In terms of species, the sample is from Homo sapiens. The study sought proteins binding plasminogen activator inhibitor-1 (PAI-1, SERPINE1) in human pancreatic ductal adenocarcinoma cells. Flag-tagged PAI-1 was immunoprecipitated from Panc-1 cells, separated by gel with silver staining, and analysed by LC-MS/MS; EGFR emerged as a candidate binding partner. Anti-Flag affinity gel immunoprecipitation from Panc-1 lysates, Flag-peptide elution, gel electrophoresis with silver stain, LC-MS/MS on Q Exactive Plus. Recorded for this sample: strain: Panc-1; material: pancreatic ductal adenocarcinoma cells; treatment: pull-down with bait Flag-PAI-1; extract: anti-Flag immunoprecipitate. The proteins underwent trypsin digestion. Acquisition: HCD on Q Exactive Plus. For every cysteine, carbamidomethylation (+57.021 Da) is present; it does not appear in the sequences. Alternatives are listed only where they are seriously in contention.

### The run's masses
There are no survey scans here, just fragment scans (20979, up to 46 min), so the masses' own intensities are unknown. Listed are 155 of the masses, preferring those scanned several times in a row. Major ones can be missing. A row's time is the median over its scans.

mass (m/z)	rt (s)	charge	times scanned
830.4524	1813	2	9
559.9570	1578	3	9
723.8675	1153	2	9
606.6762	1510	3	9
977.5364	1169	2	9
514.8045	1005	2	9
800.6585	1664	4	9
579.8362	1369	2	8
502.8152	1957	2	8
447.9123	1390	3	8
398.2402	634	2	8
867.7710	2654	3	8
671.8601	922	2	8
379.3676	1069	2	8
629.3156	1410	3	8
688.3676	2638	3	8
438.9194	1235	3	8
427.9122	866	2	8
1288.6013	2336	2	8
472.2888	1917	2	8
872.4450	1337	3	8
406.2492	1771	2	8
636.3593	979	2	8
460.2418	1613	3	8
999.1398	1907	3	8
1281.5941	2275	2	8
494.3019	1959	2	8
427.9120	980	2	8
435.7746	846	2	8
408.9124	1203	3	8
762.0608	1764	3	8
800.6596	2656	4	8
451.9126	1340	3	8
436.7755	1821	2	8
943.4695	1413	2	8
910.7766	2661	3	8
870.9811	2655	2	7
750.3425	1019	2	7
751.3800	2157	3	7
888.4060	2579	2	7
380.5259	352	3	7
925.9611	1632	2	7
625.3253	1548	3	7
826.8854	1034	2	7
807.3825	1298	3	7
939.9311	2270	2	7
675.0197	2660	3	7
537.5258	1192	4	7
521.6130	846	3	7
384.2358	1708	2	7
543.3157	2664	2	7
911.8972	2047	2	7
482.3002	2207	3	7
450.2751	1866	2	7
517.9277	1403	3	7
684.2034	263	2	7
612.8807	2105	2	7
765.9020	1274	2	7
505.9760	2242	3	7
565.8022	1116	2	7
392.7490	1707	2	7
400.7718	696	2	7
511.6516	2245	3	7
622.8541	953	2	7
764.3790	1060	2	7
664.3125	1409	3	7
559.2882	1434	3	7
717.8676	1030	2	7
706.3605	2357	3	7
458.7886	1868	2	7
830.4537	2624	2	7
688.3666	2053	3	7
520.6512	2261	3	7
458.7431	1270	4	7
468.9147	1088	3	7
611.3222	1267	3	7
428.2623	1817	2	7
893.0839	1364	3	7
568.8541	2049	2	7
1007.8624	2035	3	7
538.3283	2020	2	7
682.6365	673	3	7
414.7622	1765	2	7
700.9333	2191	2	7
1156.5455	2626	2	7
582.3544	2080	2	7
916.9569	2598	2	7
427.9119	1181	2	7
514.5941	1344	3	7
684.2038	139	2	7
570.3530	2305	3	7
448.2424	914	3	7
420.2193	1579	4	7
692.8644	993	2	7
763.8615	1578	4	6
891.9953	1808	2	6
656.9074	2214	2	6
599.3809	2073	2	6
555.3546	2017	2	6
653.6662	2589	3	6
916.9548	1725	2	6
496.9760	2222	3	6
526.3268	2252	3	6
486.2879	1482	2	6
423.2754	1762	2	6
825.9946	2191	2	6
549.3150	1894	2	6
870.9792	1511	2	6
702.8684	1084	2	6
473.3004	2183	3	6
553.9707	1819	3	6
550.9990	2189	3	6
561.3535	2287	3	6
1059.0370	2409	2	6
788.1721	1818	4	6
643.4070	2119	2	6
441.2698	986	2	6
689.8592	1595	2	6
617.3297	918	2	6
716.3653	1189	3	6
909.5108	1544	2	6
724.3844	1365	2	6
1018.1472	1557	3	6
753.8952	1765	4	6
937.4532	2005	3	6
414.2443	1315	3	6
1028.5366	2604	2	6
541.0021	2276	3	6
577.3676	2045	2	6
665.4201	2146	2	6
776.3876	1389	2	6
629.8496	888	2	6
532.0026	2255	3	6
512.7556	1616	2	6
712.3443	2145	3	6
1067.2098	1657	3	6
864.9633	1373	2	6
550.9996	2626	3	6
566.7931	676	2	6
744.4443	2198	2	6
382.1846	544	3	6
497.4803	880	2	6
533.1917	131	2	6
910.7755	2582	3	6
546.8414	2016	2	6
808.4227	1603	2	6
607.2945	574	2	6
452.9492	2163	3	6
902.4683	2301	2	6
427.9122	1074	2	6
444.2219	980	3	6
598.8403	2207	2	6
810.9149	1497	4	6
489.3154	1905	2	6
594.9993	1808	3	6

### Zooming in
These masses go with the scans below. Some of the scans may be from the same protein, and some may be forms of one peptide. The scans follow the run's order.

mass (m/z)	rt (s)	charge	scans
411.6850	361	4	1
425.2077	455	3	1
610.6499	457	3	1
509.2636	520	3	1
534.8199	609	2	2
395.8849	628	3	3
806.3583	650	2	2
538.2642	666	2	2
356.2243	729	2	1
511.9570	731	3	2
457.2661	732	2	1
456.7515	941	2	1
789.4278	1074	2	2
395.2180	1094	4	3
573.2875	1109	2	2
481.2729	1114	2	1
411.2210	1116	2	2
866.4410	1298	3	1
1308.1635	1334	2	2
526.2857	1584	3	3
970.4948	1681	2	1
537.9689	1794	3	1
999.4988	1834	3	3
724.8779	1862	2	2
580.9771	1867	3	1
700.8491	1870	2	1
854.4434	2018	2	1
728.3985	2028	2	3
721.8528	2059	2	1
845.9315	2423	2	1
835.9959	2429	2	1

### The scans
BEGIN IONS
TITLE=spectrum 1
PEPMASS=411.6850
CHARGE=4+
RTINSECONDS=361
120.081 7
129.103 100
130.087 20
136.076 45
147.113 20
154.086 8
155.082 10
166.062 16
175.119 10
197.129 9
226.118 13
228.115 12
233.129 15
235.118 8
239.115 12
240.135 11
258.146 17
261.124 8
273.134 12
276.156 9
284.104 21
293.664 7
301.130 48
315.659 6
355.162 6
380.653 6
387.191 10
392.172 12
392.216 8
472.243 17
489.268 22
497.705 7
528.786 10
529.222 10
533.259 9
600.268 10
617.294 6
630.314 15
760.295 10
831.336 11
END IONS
Peak annotations: 175.119 y1 | 392.172 y3 | 600.268 y5 | 760.295 y6 | 380.653 y6^2+ | 831.336 y7 | 497.705 y8^2+ | 239.115 b2 | 136.076 imm(Y)
Best candidate: HTGEKPYACAHCGR
ID confidence: 99%
Source protein: Zinc finger protein 771 (ZNF771, Q7L3S4)

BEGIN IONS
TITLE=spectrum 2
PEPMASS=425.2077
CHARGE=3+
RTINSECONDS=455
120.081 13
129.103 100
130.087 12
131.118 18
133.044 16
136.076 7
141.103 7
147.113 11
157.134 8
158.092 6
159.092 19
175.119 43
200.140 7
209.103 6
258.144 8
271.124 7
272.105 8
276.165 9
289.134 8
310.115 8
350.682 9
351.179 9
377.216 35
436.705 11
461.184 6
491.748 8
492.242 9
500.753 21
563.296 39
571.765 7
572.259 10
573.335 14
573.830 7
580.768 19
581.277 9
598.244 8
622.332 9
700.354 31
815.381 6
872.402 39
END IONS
Peak annotations: 175.119 y1 | 276.165 y2 | 377.216 y3 | 563.296 y4 | 700.354 y5 | 350.682 y5^2+ | 815.381 y6 | 872.402 y7 | 436.705 y7^2+ | 500.753 y8^2+ | 580.768 y9^2+ | 158.092 y1-NH3 | 491.748 y8-H2O^2+ | 492.242 y8-NH3^2+ | 571.765 y9-H2O^2+ | 572.259 y9-NH3^2+ | 289.134 internal CK | 310.115 internal GDH | 461.184 internal CKGD | 133.044 imm(C(cam)) | 159.092 imm(W)
Best candidate: ICKGDHWTTR
ID confidence: 99%
Source protein: Eukaryotic translation initiation factor 3 subunit G (EIF3G, O75821)

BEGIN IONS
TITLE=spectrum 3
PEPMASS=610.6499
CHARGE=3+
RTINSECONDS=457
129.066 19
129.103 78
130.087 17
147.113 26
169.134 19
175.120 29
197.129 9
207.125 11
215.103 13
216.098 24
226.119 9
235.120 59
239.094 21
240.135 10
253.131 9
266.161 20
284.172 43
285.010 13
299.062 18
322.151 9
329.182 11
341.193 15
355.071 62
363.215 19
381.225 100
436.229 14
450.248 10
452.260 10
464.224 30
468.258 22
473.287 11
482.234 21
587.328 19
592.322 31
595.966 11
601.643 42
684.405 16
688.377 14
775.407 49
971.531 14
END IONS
Peak annotations: 175.120 y1 | 473.287 y4 | 587.328 y5 | 688.377 y6 | 775.407 y7 | 971.531 y9
Best candidate: EQDTKKEPVSTNAVQR
ID confidence: 90%
Source protein: Pseudouridylate synthase RPUSD4, mitochondrial (RPUSD4, Q96CM3)

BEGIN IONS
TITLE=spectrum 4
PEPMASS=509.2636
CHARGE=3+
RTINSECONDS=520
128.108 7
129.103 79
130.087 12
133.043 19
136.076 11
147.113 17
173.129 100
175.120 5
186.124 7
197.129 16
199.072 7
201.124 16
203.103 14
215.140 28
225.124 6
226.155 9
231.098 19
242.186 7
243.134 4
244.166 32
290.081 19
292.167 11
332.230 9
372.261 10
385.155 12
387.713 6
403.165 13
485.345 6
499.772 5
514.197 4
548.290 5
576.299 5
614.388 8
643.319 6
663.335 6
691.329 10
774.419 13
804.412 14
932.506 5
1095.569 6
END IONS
Peak annotations: 147.113 y1 | 332.230 y3 | 576.299 y5 | 691.329 y6 | 804.412 y7 | 932.506 y8 | 1095.569 y9 | 548.290 y9^2+ | 663.335 y11^2+ | 201.124 b2 | 129.103 y1-H2O | 130.087 y1-NH3 | 173.129 a2 | 136.076 imm(Y)
Best candidate: TVTEYKIDEDGKK
ID confidence: 99%
Source protein: Eukaryotic translation initiation factor 3 subunit G (EIF3G, O75821)

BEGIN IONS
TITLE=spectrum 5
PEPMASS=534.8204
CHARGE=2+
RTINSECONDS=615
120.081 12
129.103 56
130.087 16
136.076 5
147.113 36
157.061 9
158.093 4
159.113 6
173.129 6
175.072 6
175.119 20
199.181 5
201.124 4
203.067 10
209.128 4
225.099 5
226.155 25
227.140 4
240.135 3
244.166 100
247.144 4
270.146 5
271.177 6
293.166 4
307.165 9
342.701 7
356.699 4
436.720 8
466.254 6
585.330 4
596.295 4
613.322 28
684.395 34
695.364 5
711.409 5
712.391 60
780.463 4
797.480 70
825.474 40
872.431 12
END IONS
Peak annotations: 147.113 y1 | 244.166 y2 | 466.254 b4 | 613.322 b5 | 307.165 b5^2+ | 712.391 b6 | 356.699 b6^2+ | 825.474 b7 | 129.103 y1-H2O | 130.087 y1-NH3 | 226.155 y2-H2O | 227.140 y2-NH3 | 596.295 b5-NH3 | 695.364 b6-NH3 | 585.330 a5 | 684.395 a6 | 797.480 a7 | 247.144 internal FV | 120.081 imm(F)
Best candidate: RHTAFVIPK
ID confidence: 99%
Source protein: Small ribosomal subunit protein uS9m (MRPS9, P82933)

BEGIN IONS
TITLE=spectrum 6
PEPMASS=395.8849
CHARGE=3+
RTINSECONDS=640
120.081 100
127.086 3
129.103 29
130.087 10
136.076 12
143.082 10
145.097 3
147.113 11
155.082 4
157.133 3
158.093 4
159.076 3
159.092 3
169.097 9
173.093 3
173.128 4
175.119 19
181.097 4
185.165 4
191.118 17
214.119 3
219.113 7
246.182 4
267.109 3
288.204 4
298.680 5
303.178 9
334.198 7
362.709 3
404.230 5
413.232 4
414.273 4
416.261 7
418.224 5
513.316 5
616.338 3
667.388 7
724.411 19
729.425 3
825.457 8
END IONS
Peak annotations: 175.119 y1 | 303.178 y3 | 416.261 y4 | 513.316 y5 | 298.680 y6^2+ | 667.388 y7 | 334.198 y7^2+ | 724.411 y8 | 362.709 y8^2+ | 825.457 y9 | 413.232 y9^2+ | 219.113 b2 | 158.093 y1-NH3 | 404.230 y9-H2O^2+ | 191.118 a2 | 127.086 internal AT(-h2o)-CO | 143.082 internal AA | 145.097 internal AT-CO | 155.082 internal AT(-h2o) | 159.076 internal TG | 173.093 internal AT | 181.097 internal T(-h2o)P | 214.119 internal AAA | 120.081 imm(F)
Best candidate: FAAATGAT(-h2o)PIAGR
ID confidence: 90%
Source protein: Small ribosomal subunit protein uS2 (RPSA, P08865) (or a close relative)

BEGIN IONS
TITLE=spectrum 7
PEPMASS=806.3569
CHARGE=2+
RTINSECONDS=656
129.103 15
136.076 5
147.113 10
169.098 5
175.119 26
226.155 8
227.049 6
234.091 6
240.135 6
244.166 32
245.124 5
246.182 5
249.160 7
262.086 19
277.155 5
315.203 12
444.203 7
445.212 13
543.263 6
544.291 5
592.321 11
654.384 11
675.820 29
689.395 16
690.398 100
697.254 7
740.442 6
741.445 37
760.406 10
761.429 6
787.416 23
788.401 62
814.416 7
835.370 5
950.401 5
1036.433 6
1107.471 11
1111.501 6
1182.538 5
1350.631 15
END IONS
Peak annotations: 147.113 y1 | 244.166 y2 | 315.203 y3 | 654.384 y6 | 814.416 y7 | 1111.501 y9 | 1182.538 y10 | 1350.631 y12 | 675.820 y12^2+ | 262.086 b2 | 129.103 y1-H2O | 226.155 y2-H2O | 234.091 a2 | 240.135 internal PAA | 697.254 internal PAACHC
Best candidate: TCPAACHCPLEAPK
ID confidence: 99%
Source protein: CCN family member 1 (CCN1, O00622)

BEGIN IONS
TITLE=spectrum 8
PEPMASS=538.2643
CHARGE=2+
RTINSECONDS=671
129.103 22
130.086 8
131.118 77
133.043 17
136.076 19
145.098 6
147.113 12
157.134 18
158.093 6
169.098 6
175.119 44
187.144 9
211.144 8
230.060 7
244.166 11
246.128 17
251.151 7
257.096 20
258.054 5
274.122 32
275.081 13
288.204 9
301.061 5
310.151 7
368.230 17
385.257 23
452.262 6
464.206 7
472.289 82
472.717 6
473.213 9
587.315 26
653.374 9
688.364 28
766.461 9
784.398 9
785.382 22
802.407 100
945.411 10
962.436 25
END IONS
Peak annotations: 175.119 y1 | 288.204 y2 | 385.257 y3 | 472.289 y4 | 587.315 y5 | 688.364 y6 | 802.407 y7 | 962.436 y8 | 274.122 b2 | 158.093 y1-NH3 | 368.230 y3-NH3 | 784.398 y7-H2O | 785.382 y7-NH3 | 945.411 y8-NH3 | 472.717 y8-H2O^2+ | 473.213 y8-NH3^2+ | 246.128 a2 | 211.144 internal PL | 275.081 internal CN | 133.043 imm(C(cam))
Best candidate: LCNTDSPLR
ID confidence: 99%
Source protein: Small ribosomal subunit protein uS2 (RPSA, P08865) (or a close relative)

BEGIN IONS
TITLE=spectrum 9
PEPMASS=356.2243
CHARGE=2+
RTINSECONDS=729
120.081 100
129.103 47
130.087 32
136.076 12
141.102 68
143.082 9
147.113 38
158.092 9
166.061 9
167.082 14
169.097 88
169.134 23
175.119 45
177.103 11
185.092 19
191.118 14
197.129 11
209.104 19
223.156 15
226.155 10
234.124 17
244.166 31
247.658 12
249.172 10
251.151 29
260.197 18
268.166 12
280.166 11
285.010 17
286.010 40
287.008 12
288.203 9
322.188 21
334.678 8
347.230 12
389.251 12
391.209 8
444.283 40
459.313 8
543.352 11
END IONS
Peak annotations: 147.113 y1 | 260.197 y2 | 444.283 y4 | 543.352 y5 | 169.097 b2 | 268.166 b3 | 129.103 y1-H2O | 130.087 y1-NH3 | 141.102 a2
Best candidate: APVSPLK
ID confidence: 85%
Source protein: Ribosomal protein S6 kinase beta-2 (RPS6KB2, Q9UBS0)

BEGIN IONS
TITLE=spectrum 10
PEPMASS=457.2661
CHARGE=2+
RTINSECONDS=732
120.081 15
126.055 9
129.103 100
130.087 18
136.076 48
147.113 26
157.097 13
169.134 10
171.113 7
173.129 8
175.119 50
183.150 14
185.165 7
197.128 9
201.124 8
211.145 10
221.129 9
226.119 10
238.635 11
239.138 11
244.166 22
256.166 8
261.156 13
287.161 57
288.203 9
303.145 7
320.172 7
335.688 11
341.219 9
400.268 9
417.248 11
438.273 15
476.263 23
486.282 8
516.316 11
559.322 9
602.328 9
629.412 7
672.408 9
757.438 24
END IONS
Peak annotations: 147.113 y1 | 244.166 y2 | 341.219 y3 | 438.273 y4 | 757.438 y6 | 157.097 b2 | 476.263 b4 | 238.635 b4^2+ | 287.161 b5^2+ | 335.688 b6^2+ | 130.087 y1-NH3 | 129.103 a2 | 320.172 internal YR | 136.076 imm(Y)
Best candidate: GVYRPPPK
ID confidence: 98%
Source protein: rRNA 2'-O-methyltransferase fibrillarin (FBL, P22087)

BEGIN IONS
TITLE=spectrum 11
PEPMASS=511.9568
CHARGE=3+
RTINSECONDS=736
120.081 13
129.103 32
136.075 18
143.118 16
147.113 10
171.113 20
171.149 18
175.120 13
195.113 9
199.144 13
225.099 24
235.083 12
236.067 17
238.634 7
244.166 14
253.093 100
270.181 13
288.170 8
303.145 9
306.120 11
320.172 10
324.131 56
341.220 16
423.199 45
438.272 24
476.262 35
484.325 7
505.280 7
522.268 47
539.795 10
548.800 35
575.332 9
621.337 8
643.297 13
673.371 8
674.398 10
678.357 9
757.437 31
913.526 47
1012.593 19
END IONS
Relative to scan 10, the neutral mass is about 620.33 Da heavier. Recurring here: scan 10's y1, y2, y3, y4 and y6. Moved by the same mass, divided by the ion's charge: scan 10's b4^2+ to 548.800 (b10^2+ here).
Peak annotations: 147.113 y1 | 244.166 y2 | 341.220 y3 | 171.113 y3^2+ | 438.272 y4 | 757.437 y6 | 913.526 y8 | 1012.593 y9 | 253.093 b2 | 324.131 b3 | 423.199 b4 | 522.268 b5 | 621.337 b6 | 678.357 b7 | 548.800 b10^2+ | 129.103 y1-H2O | 235.083 b2-H2O | 306.120 b3-H2O | 539.795 b10-H2O^2+ | 225.099 a2 | 171.149 internal VV-CO | 195.113 internal PP | 199.144 internal VV | 270.181 internal AVV | 320.172 internal YR | 476.262 internal GVYR | 136.075 imm(Y)
Best candidate: DHAVVVGVYRPPPK
ID confidence: 99%
Source protein: rRNA 2'-O-methyltransferase fibrillarin (FBL, P22087)

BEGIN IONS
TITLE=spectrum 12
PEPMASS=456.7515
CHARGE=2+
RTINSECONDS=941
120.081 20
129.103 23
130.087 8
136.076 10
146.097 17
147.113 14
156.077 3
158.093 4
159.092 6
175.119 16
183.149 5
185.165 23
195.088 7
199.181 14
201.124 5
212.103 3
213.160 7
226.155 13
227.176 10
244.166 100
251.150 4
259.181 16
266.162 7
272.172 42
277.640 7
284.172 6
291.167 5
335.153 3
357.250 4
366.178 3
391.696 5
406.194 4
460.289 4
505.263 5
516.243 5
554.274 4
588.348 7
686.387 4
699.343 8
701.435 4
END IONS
Peak annotations: 147.113 y1 | 284.172 y2 | 516.243 b4 | 129.103 y1-H2O | 130.087 y1-NH3 | 266.162 y2-H2O | 259.181 a2 | 120.081 imm(F)
Best candidate: (+26)-LFNDIHK
ID confidence: 70%
Source protein: CCN family member 1 (CCN1, O00622), if the peptide is right

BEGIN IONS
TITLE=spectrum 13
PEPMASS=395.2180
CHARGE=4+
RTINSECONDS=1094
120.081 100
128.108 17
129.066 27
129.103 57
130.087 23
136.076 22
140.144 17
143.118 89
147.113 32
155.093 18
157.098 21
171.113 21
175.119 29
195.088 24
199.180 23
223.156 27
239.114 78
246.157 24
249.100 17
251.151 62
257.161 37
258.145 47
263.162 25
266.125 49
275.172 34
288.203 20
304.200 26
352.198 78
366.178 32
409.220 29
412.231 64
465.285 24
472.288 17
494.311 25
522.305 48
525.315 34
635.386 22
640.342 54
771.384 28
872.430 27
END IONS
Peak annotations: 147.113 y1 | 275.172 y2 | 412.231 y3 | 525.315 y4 | 263.162 y4^2+ | 640.342 y5 | 771.384 y6 | 872.430 y7 | 129.066 b2 | 129.103 y1-H2O | 130.087 y1-NH3 | 257.161 y2-H2O | 258.145 y2-NH3 | 352.198 internal LTH | 366.178 internal DLH | 409.220 internal GLTH | 465.285 internal LTHI
Best candidate: AGLTHIITMDLHQK
ID confidence: 50%
Lower-ranked matches: AGLTHLITMDLHQK - 50%
These differ only by I and L, which have the same mass.
Source protein: Phosphoribosyl pyrophosphate synthase-associated protein 2 (PRPSAP2, O60256) (or a close relative)

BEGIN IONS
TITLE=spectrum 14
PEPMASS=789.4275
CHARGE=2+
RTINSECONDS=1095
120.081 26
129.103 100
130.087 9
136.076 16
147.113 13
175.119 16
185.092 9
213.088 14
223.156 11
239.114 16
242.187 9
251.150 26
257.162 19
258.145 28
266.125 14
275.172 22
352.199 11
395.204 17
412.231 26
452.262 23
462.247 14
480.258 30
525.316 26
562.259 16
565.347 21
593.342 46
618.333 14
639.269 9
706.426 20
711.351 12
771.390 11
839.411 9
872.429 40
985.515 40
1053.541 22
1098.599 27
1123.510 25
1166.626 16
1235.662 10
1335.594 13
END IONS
Peak annotations: 147.113 y1 | 275.172 y2 | 412.231 y3 | 525.316 y4 | 771.390 y6 | 872.429 y7 | 985.515 y8 | 1098.599 y9 | 1235.662 y10 | 618.333 y10^2+ | 480.258 b5 | 593.342 b6 | 706.426 b7 | 1053.541 b10 | 1166.626 b11 | 129.103 y1-H2O | 130.087 y1-NH3 | 257.162 y2-H2O | 258.145 y2-NH3 | 395.204 y3-NH3 | 462.247 b5-H2O | 452.262 a5 | 565.347 a6 | 223.156 internal HI-CO | 239.114 internal TH | 251.150 internal HI | 266.125 internal HQ | 352.199 internal LTH
Best candidate: AGLTHIITMDLHQK
ID confidence: 50%
Lower-ranked matches: AGLTHLITMDLHQK - 50%
These differ only by I and L, which have the same mass.
Source protein: Phosphoribosyl pyrophosphate synthase-associated protein 2 (PRPSAP2, O60256) (or a close relative)

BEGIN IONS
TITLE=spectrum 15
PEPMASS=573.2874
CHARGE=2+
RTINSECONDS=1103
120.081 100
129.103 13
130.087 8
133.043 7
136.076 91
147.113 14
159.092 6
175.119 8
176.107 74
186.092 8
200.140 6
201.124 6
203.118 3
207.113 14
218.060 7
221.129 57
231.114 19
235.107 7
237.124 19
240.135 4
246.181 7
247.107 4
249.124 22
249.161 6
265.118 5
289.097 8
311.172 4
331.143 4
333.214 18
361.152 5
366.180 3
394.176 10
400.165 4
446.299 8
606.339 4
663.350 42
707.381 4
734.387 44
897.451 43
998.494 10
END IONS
Peak annotations: 147.113 y1 | 246.181 y2 | 333.214 y3 | 446.299 y4 | 663.350 y6 | 734.387 y7 | 897.451 y8 | 998.494 y9 | 249.124 b2 | 129.103 y1-H2O | 130.087 y1-NH3 | 231.114 b2-H2O | 394.176 b3-H2O | 221.129 a2 | 201.124 internal LS | 207.113 internal YA-CO | 218.060 internal GC | 235.107 internal YA | 237.124 internal TY-CO | 247.107 internal TY-H2O | 265.118 internal TY | 289.097 internal AGC | 331.143 internal GCL | 361.152 internal CLS | 120.081 imm(F) | 133.043 imm(C(cam)) | 136.076 imm(Y)
Best candidate: FTYAGCLSVK
ID confidence: 99%
Source protein: CCN family member 1 (CCN1, O00622)

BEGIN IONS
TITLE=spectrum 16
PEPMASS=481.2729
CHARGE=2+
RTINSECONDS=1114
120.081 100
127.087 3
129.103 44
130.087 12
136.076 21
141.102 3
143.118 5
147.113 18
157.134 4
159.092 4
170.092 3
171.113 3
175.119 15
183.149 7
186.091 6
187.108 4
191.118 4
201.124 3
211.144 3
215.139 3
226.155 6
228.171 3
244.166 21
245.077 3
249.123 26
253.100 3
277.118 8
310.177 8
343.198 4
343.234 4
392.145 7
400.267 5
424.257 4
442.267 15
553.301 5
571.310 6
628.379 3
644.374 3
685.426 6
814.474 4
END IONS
Peak annotations: 147.113 y1 | 244.166 y2 | 343.234 y3 | 685.426 y6 | 814.474 y7 | 277.118 b2 | 392.145 b3 | 129.103 y1-H2O | 130.087 y1-NH3 | 226.155 y2-H2O | 249.123 a2 | 228.171 internal VK | 245.077 internal ED | 343.198 internal DVK | 442.267 internal DVKV | 120.081 imm(F)
Best candidate: FEDVKVPK
ID confidence: 99%
Source protein: Medium-chain specific acyl-CoA dehydrogenase, mitochondrial (ACADM, P11310)

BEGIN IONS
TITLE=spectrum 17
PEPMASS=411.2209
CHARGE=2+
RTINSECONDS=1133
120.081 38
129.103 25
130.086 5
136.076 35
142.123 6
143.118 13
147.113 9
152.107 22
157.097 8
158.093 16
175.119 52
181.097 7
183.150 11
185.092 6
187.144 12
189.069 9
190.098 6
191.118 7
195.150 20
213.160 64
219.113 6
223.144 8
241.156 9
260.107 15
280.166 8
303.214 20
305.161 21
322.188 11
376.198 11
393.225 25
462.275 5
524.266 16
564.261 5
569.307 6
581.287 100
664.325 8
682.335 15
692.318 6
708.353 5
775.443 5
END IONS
Peak annotations: 175.119 y1 | 322.188 y2 | 393.225 y3 | 524.266 y4 | 708.353 y6 | 158.093 y1-NH3 | 305.161 y2-NH3 | 376.198 y3-NH3 | 280.166 b3-H2O | 120.081 imm(F)
Best candidate: LSPMAFR
ID confidence: 99%
Source protein: Serine/threonine-protein kinase TAO2 (TAOK2, Q9UL54)

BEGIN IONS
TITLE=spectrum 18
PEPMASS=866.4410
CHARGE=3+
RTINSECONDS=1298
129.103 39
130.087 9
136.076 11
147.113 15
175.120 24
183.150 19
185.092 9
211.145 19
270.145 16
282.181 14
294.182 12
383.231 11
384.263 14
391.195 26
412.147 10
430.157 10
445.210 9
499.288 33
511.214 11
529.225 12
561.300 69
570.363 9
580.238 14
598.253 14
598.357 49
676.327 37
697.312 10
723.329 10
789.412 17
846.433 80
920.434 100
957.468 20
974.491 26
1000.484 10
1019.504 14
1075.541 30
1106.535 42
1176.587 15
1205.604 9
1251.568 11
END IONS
Peak annotations: 175.120 y1 | 391.195 y3 | 561.300 y5 | 676.327 y6 | 789.412 y7 | 846.433 y8 | 974.491 y9 | 1075.541 y10 | 1176.587 y11 | 1000.484 y20^2+ | 499.288 b5 | 598.357 b6 | 957.468 y9-NH3 | 570.363 a6 | 183.150 internal PL-CO | 211.145 internal PL | 282.181 internal PLA | 384.263 internal KGVV
Best candidate: VDKGVVPLAGT(-h2o)DGETTTQGLDGLSER
ID confidence: 10%
Lower-ranked matches: VDKGVVPLAGTDGET(-h2o)TTQGLDGLSER - 10%; VDKGVVPLAGTDGE(-h2o)TTTQGLDGLSER - 10%; VDKGVVPLAGTD(-h2o)GETTTQGLDGLSER - 5%
Same sequence; the site is what is uncertain.
Source protein: Fructose-bisphosphate aldolase C (ALDOC, P09972), if the peptide is right

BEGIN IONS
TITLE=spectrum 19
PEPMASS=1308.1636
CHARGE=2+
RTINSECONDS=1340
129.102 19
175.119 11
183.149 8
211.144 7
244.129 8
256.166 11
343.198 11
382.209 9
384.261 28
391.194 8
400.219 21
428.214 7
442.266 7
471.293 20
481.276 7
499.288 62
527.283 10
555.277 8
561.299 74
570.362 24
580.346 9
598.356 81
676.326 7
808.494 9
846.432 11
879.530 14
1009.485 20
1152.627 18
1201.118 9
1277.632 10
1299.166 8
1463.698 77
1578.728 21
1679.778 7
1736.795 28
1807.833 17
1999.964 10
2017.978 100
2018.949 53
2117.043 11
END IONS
Peak annotations: 175.119 y1 | 391.194 y3 | 561.299 y5 | 676.326 y6 | 846.432 y8 | 1277.632 y12 | 1463.698 y14 | 1578.728 y15 | 1679.778 y16 | 1736.795 y17 | 1807.833 y18 | 2017.978 y20 | 1009.485 y20^2+ | 2117.043 y21 | 1201.118 y24^2+ | 343.198 b3 | 400.219 b4 | 499.288 b5 | 598.356 b6 | 808.494 b8 | 879.530 b9 | 1152.627 b12 | 1999.964 y20-H2O | 382.209 b4-H2O | 481.276 b5-H2O | 580.346 b6-H2O | 471.293 a5 | 570.362 a6 | 1299.166 p-H2O^2+ | 183.149 internal PL-CO | 211.144 internal PL | 244.129 internal DK | 256.166 internal GVV | 384.261 internal KGVV | 555.277 internal PLAGTD
Best candidate: VDKGVVPLAGTDGETTTQGLDGLSER
ID confidence: 99%
Source protein: Fructose-bisphosphate aldolase C (ALDOC, P09972)

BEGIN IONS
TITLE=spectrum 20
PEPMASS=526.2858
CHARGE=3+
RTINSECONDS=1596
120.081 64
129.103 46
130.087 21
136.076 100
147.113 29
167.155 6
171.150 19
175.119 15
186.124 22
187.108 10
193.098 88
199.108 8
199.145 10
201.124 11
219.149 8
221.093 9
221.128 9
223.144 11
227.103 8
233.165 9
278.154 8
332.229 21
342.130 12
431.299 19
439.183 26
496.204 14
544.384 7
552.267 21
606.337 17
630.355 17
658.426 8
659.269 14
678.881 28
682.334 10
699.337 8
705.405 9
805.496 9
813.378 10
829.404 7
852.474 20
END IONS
Peak annotations: 147.113 y1 | 332.229 y3 | 431.299 y4 | 544.384 y5 | 658.426 y6 | 805.496 y7 | 630.355 y11^2+ | 678.881 y12^2+ | 221.093 b2 | 659.269 b6 | 129.103 y1-H2O | 130.087 y1-NH3 | 193.098 a2 | 186.124 internal GK | 199.108 internal PE-CO | 227.103 internal PE | 342.130 internal PED | 439.183 internal PPED | 552.267 internal PPEDI | 699.337 internal PPEDIF | 120.081 imm(F) | 136.076 imm(Y)
Best candidate: GYPPEDIFNLVGKK
ID confidence: 99%
Source protein: N-acetylneuraminate-9-phosphate synthase (NANS, Q9NR45)

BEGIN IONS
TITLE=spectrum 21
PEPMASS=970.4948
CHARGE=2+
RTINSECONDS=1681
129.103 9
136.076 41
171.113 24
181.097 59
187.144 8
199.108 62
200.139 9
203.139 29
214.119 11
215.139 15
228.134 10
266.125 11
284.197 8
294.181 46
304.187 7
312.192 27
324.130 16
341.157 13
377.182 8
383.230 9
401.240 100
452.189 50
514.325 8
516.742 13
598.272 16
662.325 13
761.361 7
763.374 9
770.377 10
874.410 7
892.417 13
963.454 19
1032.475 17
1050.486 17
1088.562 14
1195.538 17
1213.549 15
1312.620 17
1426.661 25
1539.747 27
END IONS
Peak annotations: 203.139 y2 | 304.187 y3 | 401.240 y4 | 514.325 y5 | 324.130 b3 | 452.189 b4 | 662.325 b6 | 763.374 b7 | 892.417 b8 | 963.454 b9 | 1050.486 b10 | 1213.549 b11 | 1312.620 b12 | 1426.661 b13 | 1539.747 b14 | 770.377 b14^2+ | 383.230 y4-H2O | 874.410 b8-H2O | 1032.475 b10-H2O | 516.742 b10-H2O^2+ | 1195.538 b11-H2O | 598.272 b11-H2O^2+ | 171.113 internal PT-CO | 181.097 internal PT-H2O | 187.144 internal LT-CO | 199.108 internal PT | 200.139 internal NL-CO | 214.119 internal VN | 215.139 internal LT | 228.134 internal NL | 266.125 internal HQ | 294.181 internal PLT-H2O | 312.192 internal PLT | 377.182 internal YVN | 136.076 imm(Y)
Best candidate: ADHQPLTEASYVNLPTIA
ID confidence: 99%
Source protein: Small ribosomal subunit protein uS2 (RPSA, P08865) (or a close relative)

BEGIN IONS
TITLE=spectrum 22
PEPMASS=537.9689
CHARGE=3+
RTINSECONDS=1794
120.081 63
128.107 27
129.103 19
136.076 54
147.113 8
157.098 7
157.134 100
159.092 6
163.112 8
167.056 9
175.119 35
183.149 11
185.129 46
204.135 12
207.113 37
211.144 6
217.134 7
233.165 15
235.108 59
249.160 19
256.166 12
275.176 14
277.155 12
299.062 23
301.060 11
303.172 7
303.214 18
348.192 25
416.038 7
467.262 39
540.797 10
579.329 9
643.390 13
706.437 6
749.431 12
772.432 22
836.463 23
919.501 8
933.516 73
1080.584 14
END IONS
Peak annotations: 175.119 y1 | 303.214 y2 | 579.329 y4 | 749.431 y6 | 836.463 y7 | 933.516 y8 | 467.262 y8^2+ | 1080.584 y9 | 540.797 y9^2+ | 185.129 b2 | 256.166 b3 | 157.134 a2 | 207.113 internal AY-CO | 235.108 internal AY | 249.160 internal YL-CO | 277.155 internal YL | 348.192 internal IAY | 120.081 imm(F) | 136.076 imm(Y)
Best candidate: AIAYLFPSGLFEKR
ID confidence: 99%
Source protein: Small ribosomal subunit protein uS9m (MRPS9, P82933)

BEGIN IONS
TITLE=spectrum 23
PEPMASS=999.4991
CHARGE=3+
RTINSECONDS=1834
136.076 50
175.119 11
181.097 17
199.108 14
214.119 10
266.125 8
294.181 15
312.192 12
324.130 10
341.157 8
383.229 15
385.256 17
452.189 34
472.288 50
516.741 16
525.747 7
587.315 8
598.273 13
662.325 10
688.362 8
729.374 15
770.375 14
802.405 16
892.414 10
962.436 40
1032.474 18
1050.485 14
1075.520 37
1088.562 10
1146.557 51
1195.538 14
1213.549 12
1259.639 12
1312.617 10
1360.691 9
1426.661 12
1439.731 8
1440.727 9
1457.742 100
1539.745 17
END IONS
Against scan 21, this peptide measures about 1056.50 Da heavier. Recurring here: scan 21's b6, b8, b10, b11, b12, b13, b14 and b14^2+. Moved by the same mass: scan 21's y2 to 1259.639 (y11 here), y3 to 1360.691 (y12 here), y4 to 1457.742 (y13 here).
Peak annotations: 175.119 y1 | 385.256 y3 | 472.288 y4 | 587.315 y5 | 688.362 y6 | 802.405 y7 | 962.436 y8 | 1075.520 y9 | 1146.557 y10 | 1259.639 y11 | 1360.691 y12 | 1457.742 y13 | 729.374 y13^2+ | 324.130 b3 | 452.189 b4 | 662.325 b6 | 892.414 b8 | 1050.485 b10 | 525.747 b10^2+ | 1213.549 b11 | 1312.617 b12 | 1426.661 b13 | 1539.745 b14 | 770.375 b14^2+ | 1439.731 y13-H2O | 1440.727 y13-NH3 | 1032.474 b10-H2O | 516.741 b10-H2O^2+ | 1195.538 b11-H2O | 598.273 b11-H2O^2+ | 181.097 internal PT-H2O | 199.108 internal PT | 214.119 internal VN | 266.125 internal HQ | 294.181 internal PLT-H2O | 312.192 internal PLT | 383.229 internal PTIA | 136.076 imm(Y)
Best candidate: ADHQPLTEASYVNLPTIALCNTDSPLR
ID confidence: 99%
Source protein: Small ribosomal subunit protein uS2 (RPSA, P08865) (or a close relative)

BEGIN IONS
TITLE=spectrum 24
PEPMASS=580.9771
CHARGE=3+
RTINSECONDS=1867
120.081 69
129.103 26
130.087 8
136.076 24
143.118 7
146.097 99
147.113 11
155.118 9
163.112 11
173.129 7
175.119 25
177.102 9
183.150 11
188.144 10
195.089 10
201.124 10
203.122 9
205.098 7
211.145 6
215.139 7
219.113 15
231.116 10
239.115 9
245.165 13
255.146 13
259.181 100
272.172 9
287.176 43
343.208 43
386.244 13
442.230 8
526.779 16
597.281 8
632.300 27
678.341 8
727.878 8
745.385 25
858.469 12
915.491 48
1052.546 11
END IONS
Peak annotations: 175.119 y1 | 272.172 y2 | 343.208 y3 | 632.300 y6 | 745.385 y7 | 858.469 y8 | 915.491 y9 | 1052.546 y10 | 526.779 y10^2+ | 678.341 y13^2+ | 727.878 y14^2+ | 287.176 b2 | 386.244 b3 | 442.230 b8^2+ | 255.146 y2-NH3 | 259.181 a2 | 173.129 internal LS-CO | 195.089 internal HG | 201.124 internal LS | 203.122 internal VM-CO | 231.116 internal VM | 239.115 internal TH | 120.081 imm(F)
Best candidate: (+26)-IFVMATHGLLSSDAPR
ID confidence: 85%
Source protein: Phosphoribosyl pyrophosphate synthase-associated protein 2 (PRPSAP2, O60256)

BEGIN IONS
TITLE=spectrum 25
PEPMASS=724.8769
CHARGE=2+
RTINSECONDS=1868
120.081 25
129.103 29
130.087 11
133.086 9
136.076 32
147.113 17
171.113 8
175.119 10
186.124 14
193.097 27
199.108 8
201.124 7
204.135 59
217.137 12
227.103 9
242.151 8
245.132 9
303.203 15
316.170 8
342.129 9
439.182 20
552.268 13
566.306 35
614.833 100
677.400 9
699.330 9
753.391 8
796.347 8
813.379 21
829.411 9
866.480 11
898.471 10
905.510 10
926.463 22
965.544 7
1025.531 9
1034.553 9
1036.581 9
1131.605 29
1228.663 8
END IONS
Compared with scan 20, the neutral mass is about 128.10 Da lighter. Recurring here: scan 20's y1. Shifted by that mass, divided by the ion's charge: that scan's y3 to 204.135 (y2 here), y4 to 303.203 (y3 here), y7 to 677.400 (y6 here), y11^2+ to 566.306 (y10^2+ here), y12^2+ to 614.833 (y11^2+ here).
Peak annotations: 147.113 y1 | 204.135 y2 | 303.203 y3 | 677.400 y6 | 905.510 y8 | 1034.553 y9 | 1131.605 y10 | 566.306 y10^2+ | 1228.663 y11 | 614.833 y11^2+ | 129.103 y1-H2O | 130.087 y1-NH3 | 186.124 y2-H2O | 193.097 a2 | 199.108 internal PE-CO | 227.103 internal PE | 342.129 internal PED | 439.182 internal PPED | 552.268 internal PPEDI | 120.081 imm(F) | 136.076 imm(Y)
Best candidate: GYPPEDIFNLVGK
ID confidence: 99%
Source protein: N-acetylneuraminate-9-phosphate synthase (NANS, Q9NR45)

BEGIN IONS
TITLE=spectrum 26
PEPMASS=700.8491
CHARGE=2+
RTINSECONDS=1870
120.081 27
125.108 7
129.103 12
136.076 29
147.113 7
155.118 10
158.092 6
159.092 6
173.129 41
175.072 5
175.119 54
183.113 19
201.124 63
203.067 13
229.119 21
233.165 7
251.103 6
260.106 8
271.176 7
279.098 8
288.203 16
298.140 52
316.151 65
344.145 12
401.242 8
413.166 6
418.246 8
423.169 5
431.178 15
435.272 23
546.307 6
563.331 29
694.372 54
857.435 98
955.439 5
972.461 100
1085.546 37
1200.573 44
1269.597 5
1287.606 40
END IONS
Peak annotations: 175.119 y1 | 288.203 y2 | 435.272 y3 | 563.331 y4 | 694.372 y5 | 857.435 y6 | 972.461 y7 | 1085.546 y8 | 1200.573 y9 | 1287.606 y10 | 201.124 b2 | 316.151 b3 | 158.092 y1-NH3 | 271.176 y2-NH3 | 418.246 y3-NH3 | 546.307 y4-NH3 | 955.439 y7-NH3 | 1269.597 y10-H2O | 183.113 b2-H2O | 298.140 b3-H2O | 173.129 a2 | 175.072 internal SD-CO | 203.067 internal SD | 229.119 internal DL | 251.103 internal DY-CO | 260.106 internal MQ | 279.098 internal DY | 344.145 internal DLD | 423.169 internal YMQ | 431.178 internal SDLD | 120.081 imm(F) | 136.076 imm(Y)
Best candidate: LSDLDYMQFIR
ID confidence: 99%
Source protein: Small ribosomal subunit protein uS9m (MRPS9, P82933)

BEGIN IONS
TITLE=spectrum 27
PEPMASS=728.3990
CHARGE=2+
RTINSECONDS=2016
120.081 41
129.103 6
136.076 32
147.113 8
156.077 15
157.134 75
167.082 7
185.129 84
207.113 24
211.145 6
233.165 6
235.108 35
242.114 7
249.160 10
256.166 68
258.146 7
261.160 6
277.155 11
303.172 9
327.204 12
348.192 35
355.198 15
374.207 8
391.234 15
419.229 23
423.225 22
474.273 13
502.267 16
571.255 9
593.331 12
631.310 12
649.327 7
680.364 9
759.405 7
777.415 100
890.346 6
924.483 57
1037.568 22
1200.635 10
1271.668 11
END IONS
Against scan 22, the neutral mass is about 156.10 Da lighter. Recurring here: scan 22's b2 and b3. Moved by the same mass: scan 22's y2 to 147.113 (y1 here), y4 to 423.225 (y3 here), y6 to 593.331 (y5 here), y7 to 680.364 (y6 here), y8 to 777.415 (y7 here).
Peak annotations: 147.113 y1 | 423.225 y3 | 593.331 y5 | 680.364 y6 | 777.415 y7 | 924.483 y8 | 1037.568 y9 | 1200.635 y10 | 1271.668 y11 | 185.129 b2 | 256.166 b3 | 419.229 b4 | 129.103 y1-H2O | 258.146 y2-H2O | 759.405 y7-H2O | 157.134 a2 | 391.234 a4 | 207.113 internal AY-CO | 233.165 internal LF-CO | 235.108 internal AY | 242.114 internal PSG | 249.160 internal YL-CO | 261.160 internal LF | 277.155 internal YL | 348.192 internal IAY | 355.198 internal PSGL | 502.267 internal PSGLF | 631.310 internal PSGLFE | 120.081 imm(F) | 136.076 imm(Y)
Best candidate: AIAYLFPSGLFEK
ID confidence: 99%
Source protein: Small ribosomal subunit protein uS9m (MRPS9, P82933)

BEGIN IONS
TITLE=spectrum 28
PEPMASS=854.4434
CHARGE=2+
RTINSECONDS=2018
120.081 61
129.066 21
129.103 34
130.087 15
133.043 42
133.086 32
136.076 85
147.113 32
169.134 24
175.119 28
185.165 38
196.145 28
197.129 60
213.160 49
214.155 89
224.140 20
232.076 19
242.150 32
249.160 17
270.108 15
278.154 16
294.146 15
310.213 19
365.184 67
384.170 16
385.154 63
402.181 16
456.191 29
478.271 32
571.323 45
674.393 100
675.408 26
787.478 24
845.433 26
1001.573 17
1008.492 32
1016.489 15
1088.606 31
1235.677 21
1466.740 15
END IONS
Peak annotations: 147.113 y1 | 278.154 y2 | 365.184 y3 | 478.271 y4 | 674.393 y6 | 787.478 y7 | 1001.573 y9 | 1088.606 y10 | 1235.677 y11 | 1466.740 y13 | 242.150 b2 | 402.181 b3 | 129.103 y1-H2O | 130.087 y1-NH3 | 224.140 b2-H2O | 384.170 b3-H2O | 385.154 b3-NH3 | 456.191 b4-NH3 | 1016.489 b9-H2O | 214.155 a2 | 845.433 p-H2O^2+ | 169.134 internal PV-CO | 185.165 internal VL-CO | 197.129 internal PV | 213.160 internal VL | 232.076 internal CA | 310.213 internal VLP | 120.081 imm(F) | 133.043 imm(C(cam))
Best candidate: QICAFSDVLPVLSMK
ID confidence: 99%
Source protein: Protein AAR2 homolog (AAR2, Q9Y312)

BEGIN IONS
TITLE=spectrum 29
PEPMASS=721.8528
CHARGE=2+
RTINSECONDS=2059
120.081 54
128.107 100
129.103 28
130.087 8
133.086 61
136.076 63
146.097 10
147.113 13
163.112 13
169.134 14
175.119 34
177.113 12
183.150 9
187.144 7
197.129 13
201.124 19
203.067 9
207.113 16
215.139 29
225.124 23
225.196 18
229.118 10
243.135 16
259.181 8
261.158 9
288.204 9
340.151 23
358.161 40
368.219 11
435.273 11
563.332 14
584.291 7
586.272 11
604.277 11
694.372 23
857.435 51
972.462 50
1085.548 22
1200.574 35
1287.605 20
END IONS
Compared with scan 26, this peptide measures about 42.01 Da heavier. Recurring here: that scan's y3, y4, y5, y6, y7, y8, y9 and y10. Moved by the same mass: that scan's b2 to 243.135, b3 to 358.161.
Peak annotations: 175.119 y1 | 288.204 y2 | 435.273 y3 | 563.332 y4 | 694.372 y5 | 857.435 y6 | 972.462 y7 | 1085.548 y8 | 1200.574 y9 | 1287.605 y10 | 243.135 b2 | 358.161 b3 | 586.272 b5 | 225.124 b2-H2O | 340.151 b3-H2O | 128.107 a1 | 215.139 a2 | 201.124 internal DL-CO | 203.067 internal SD | 229.118 internal DL | 261.158 internal FI | 120.081 imm(F) | 136.076 imm(Y)
Best candidate: (ac)-LSDLDYMQFIR
ID confidence: 85%
Source protein: Small ribosomal subunit protein uS9m (MRPS9, P82933)

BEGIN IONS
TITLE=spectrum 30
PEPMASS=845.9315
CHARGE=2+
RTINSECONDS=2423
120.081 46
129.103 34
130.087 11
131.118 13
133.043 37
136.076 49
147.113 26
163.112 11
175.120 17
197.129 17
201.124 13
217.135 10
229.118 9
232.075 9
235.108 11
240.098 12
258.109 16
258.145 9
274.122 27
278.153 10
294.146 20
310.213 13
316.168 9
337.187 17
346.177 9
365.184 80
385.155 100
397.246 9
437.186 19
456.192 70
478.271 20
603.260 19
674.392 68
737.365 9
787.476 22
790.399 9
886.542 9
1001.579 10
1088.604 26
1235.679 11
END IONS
Relative to scan 28, the neutral mass is about 17.02 Da lighter. The peaks in common include scan 28's y2, y3, y4, y6, y7, y9, y10 and y11. Moved by the same mass: that scan's b3 to 385.155.
Peak annotations: 147.113 y1 | 278.153 y2 | 365.184 y3 | 478.271 y4 | 674.392 y6 | 787.476 y7 | 886.542 y8 | 1001.579 y9 | 1088.604 y10 | 1235.679 y11 | 385.155 b3 | 456.192 b4 | 603.260 b5 | 129.103 y1-H2O | 130.087 y1-NH3 | 197.129 a2 | 201.124 internal LS | 232.075 internal CA | 235.108 internal FS | 274.122 internal IC | 310.213 internal VLP | 397.246 internal PVLS | 120.081 imm(F) | 133.043 imm(C(cam))
Best candidate: (pyro)-QICAFSDVLPVLSMK
ID confidence: 99%
Source protein: Protein AAR2 homolog (AAR2, Q9Y312)

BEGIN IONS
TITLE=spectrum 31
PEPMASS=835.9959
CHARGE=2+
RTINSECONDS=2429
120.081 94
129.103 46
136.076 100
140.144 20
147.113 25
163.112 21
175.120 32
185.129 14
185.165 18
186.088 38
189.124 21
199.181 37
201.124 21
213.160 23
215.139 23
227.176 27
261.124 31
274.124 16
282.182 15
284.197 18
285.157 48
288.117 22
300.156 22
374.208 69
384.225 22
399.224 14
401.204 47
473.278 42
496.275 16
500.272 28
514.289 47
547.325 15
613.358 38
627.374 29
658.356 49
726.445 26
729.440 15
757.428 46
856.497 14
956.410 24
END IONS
Peak annotations: 189.124 y2 | 473.278 y5 | 227.176 b2 | 514.289 b5 | 627.374 b6 | 726.445 b7 | 399.224 y4-NH3 | 496.275 b5-H2O | 199.181 a2 | 284.197 internal ALV | 285.157 internal VGQ | 300.156 internal DAL | 374.208 internal PYL | 384.225 internal VGQV | 401.204 internal LTDA | 658.356 internal PYLVGQ | 136.076 imm(Y)
Best candidate: ILTDALVPYLVGQVVA
ID confidence: 70%
Source protein: Uroporphyrinogen decarboxylase (UROD, P06132), if the peptide is right

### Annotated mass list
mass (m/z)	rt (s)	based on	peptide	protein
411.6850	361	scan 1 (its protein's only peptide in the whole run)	HTGEKPYACAHCGR	ZNF771 (rests on one peptide)
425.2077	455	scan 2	ICKGDHWTTR	EIF3G
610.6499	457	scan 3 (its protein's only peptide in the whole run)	EQDTKKEPVSTNAVQR	RPUSD4 (rests on one peptide)
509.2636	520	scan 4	TVTEYKIDEDGKK	EIF3G
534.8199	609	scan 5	RHTAFVIPK	MRPS9
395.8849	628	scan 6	FAAATGAT(-h2o)PIAGR	RPSA (or a close relative)
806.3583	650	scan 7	TCPAACHCPLEAPK	CCN1
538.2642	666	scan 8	LCNTDSPLR	RPSA (or a close relative)
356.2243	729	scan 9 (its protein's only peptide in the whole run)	APVSPLK	RPS6KB2 (rests on one peptide)
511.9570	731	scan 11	DHAVVVGVYRPPPK	FBL
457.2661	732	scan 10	GVYRPPPK	FBL
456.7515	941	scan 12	(+26)-LFNDIHK (uncertain)	CCN1, if the peptide is right
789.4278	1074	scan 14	AGLTHIITMDLHQK (I or L uncertain)	PRPSAP2 (or a close relative)
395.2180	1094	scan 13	AGLTHIITMDLHQK (I or L uncertain)	PRPSAP2 (or a close relative)
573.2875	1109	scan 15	FTYAGCLSVK	CCN1
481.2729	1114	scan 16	FEDVKVPK	ACADM
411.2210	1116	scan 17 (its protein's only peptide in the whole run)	LSPMAFR	TAOK2 (rests on one peptide)
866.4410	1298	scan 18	VDKGVVPLAGT(-h2o)DGETTTQGLDGLSER (only a guess)	ALDOC, if the peptide is right
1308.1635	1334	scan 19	VDKGVVPLAGTDGETTTQGLDGLSER	ALDOC
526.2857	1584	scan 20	GYPPEDIFNLVGKK	NANS
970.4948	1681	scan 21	ADHQPLTEASYVNLPTIA	RPSA (or a close relative)
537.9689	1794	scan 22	AIAYLFPSGLFEKR	MRPS9
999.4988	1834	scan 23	ADHQPLTEASYVNLPTIALCNTDSPLR	RPSA (or a close relative)
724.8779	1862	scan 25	GYPPEDIFNLVGK	NANS
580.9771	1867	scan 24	(+26)-IFVMATHGLLSSDAPR	PRPSAP2
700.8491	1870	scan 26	LSDLDYMQFIR	MRPS9
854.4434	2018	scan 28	QICAFSDVLPVLSMK	AAR2
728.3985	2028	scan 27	AIAYLFPSGLFEK	MRPS9
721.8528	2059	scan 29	(ac)-LSDLDYMQFIR	MRPS9
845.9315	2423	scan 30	(pyro)-QICAFSDVLPVLSMK	AAR2
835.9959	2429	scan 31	ILTDALVPYLVGQVVA (uncertain)	UROD, if the peptide is right

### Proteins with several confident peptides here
- Scans 2 and 4: 2 peptides of Eukaryotic translation initiation factor 3 subunit G (EIF3G, O75821). These scans cover residues 66-78 and 159-168 of its 320 residues.
- Scans 5, 22, 26, 27 and 29: 4 peptides of Small ribosomal subunit protein uS9m (MRPS9, P82933). These scans cover residues 50-58, 107-120 and 213-223 of its 396 residues.
- Scans 6, 8, 21 and 23: 4 peptides of Small ribosomal subunit protein uS2 (RPSA, P08865). These scans cover residues 90-102 and 129-155 of its 295 residues. Each could also come from a close relative.
- Scans 7 and 15: 2 peptides of CCN family member 1 (CCN1, O00622). These scans cover residues 25-38 and 298-307 of its 381 residues. Scan 12 may belong here too.
- Scans 10 and 11: 2 peptides of rRNA 2'-O-methyltransferase fibrillarin (FBL, P22087). These scans cover residues 305-318 of its 321 residues.
- Scans 13, 14 and 24: 2 peptides of Phosphoribosyl pyrophosphate synthase-associated protein 2 (PRPSAP2, O60256). These scans cover residues 137-150 and 293-308 of its 369 residues. 1 of the peptides could also come from a close relative.
- Scans 20 and 25: 2 peptides of N-acetylneuraminate-9-phosphate synthase (NANS, Q9NR45). These scans cover residues 321-334 of its 359 residues.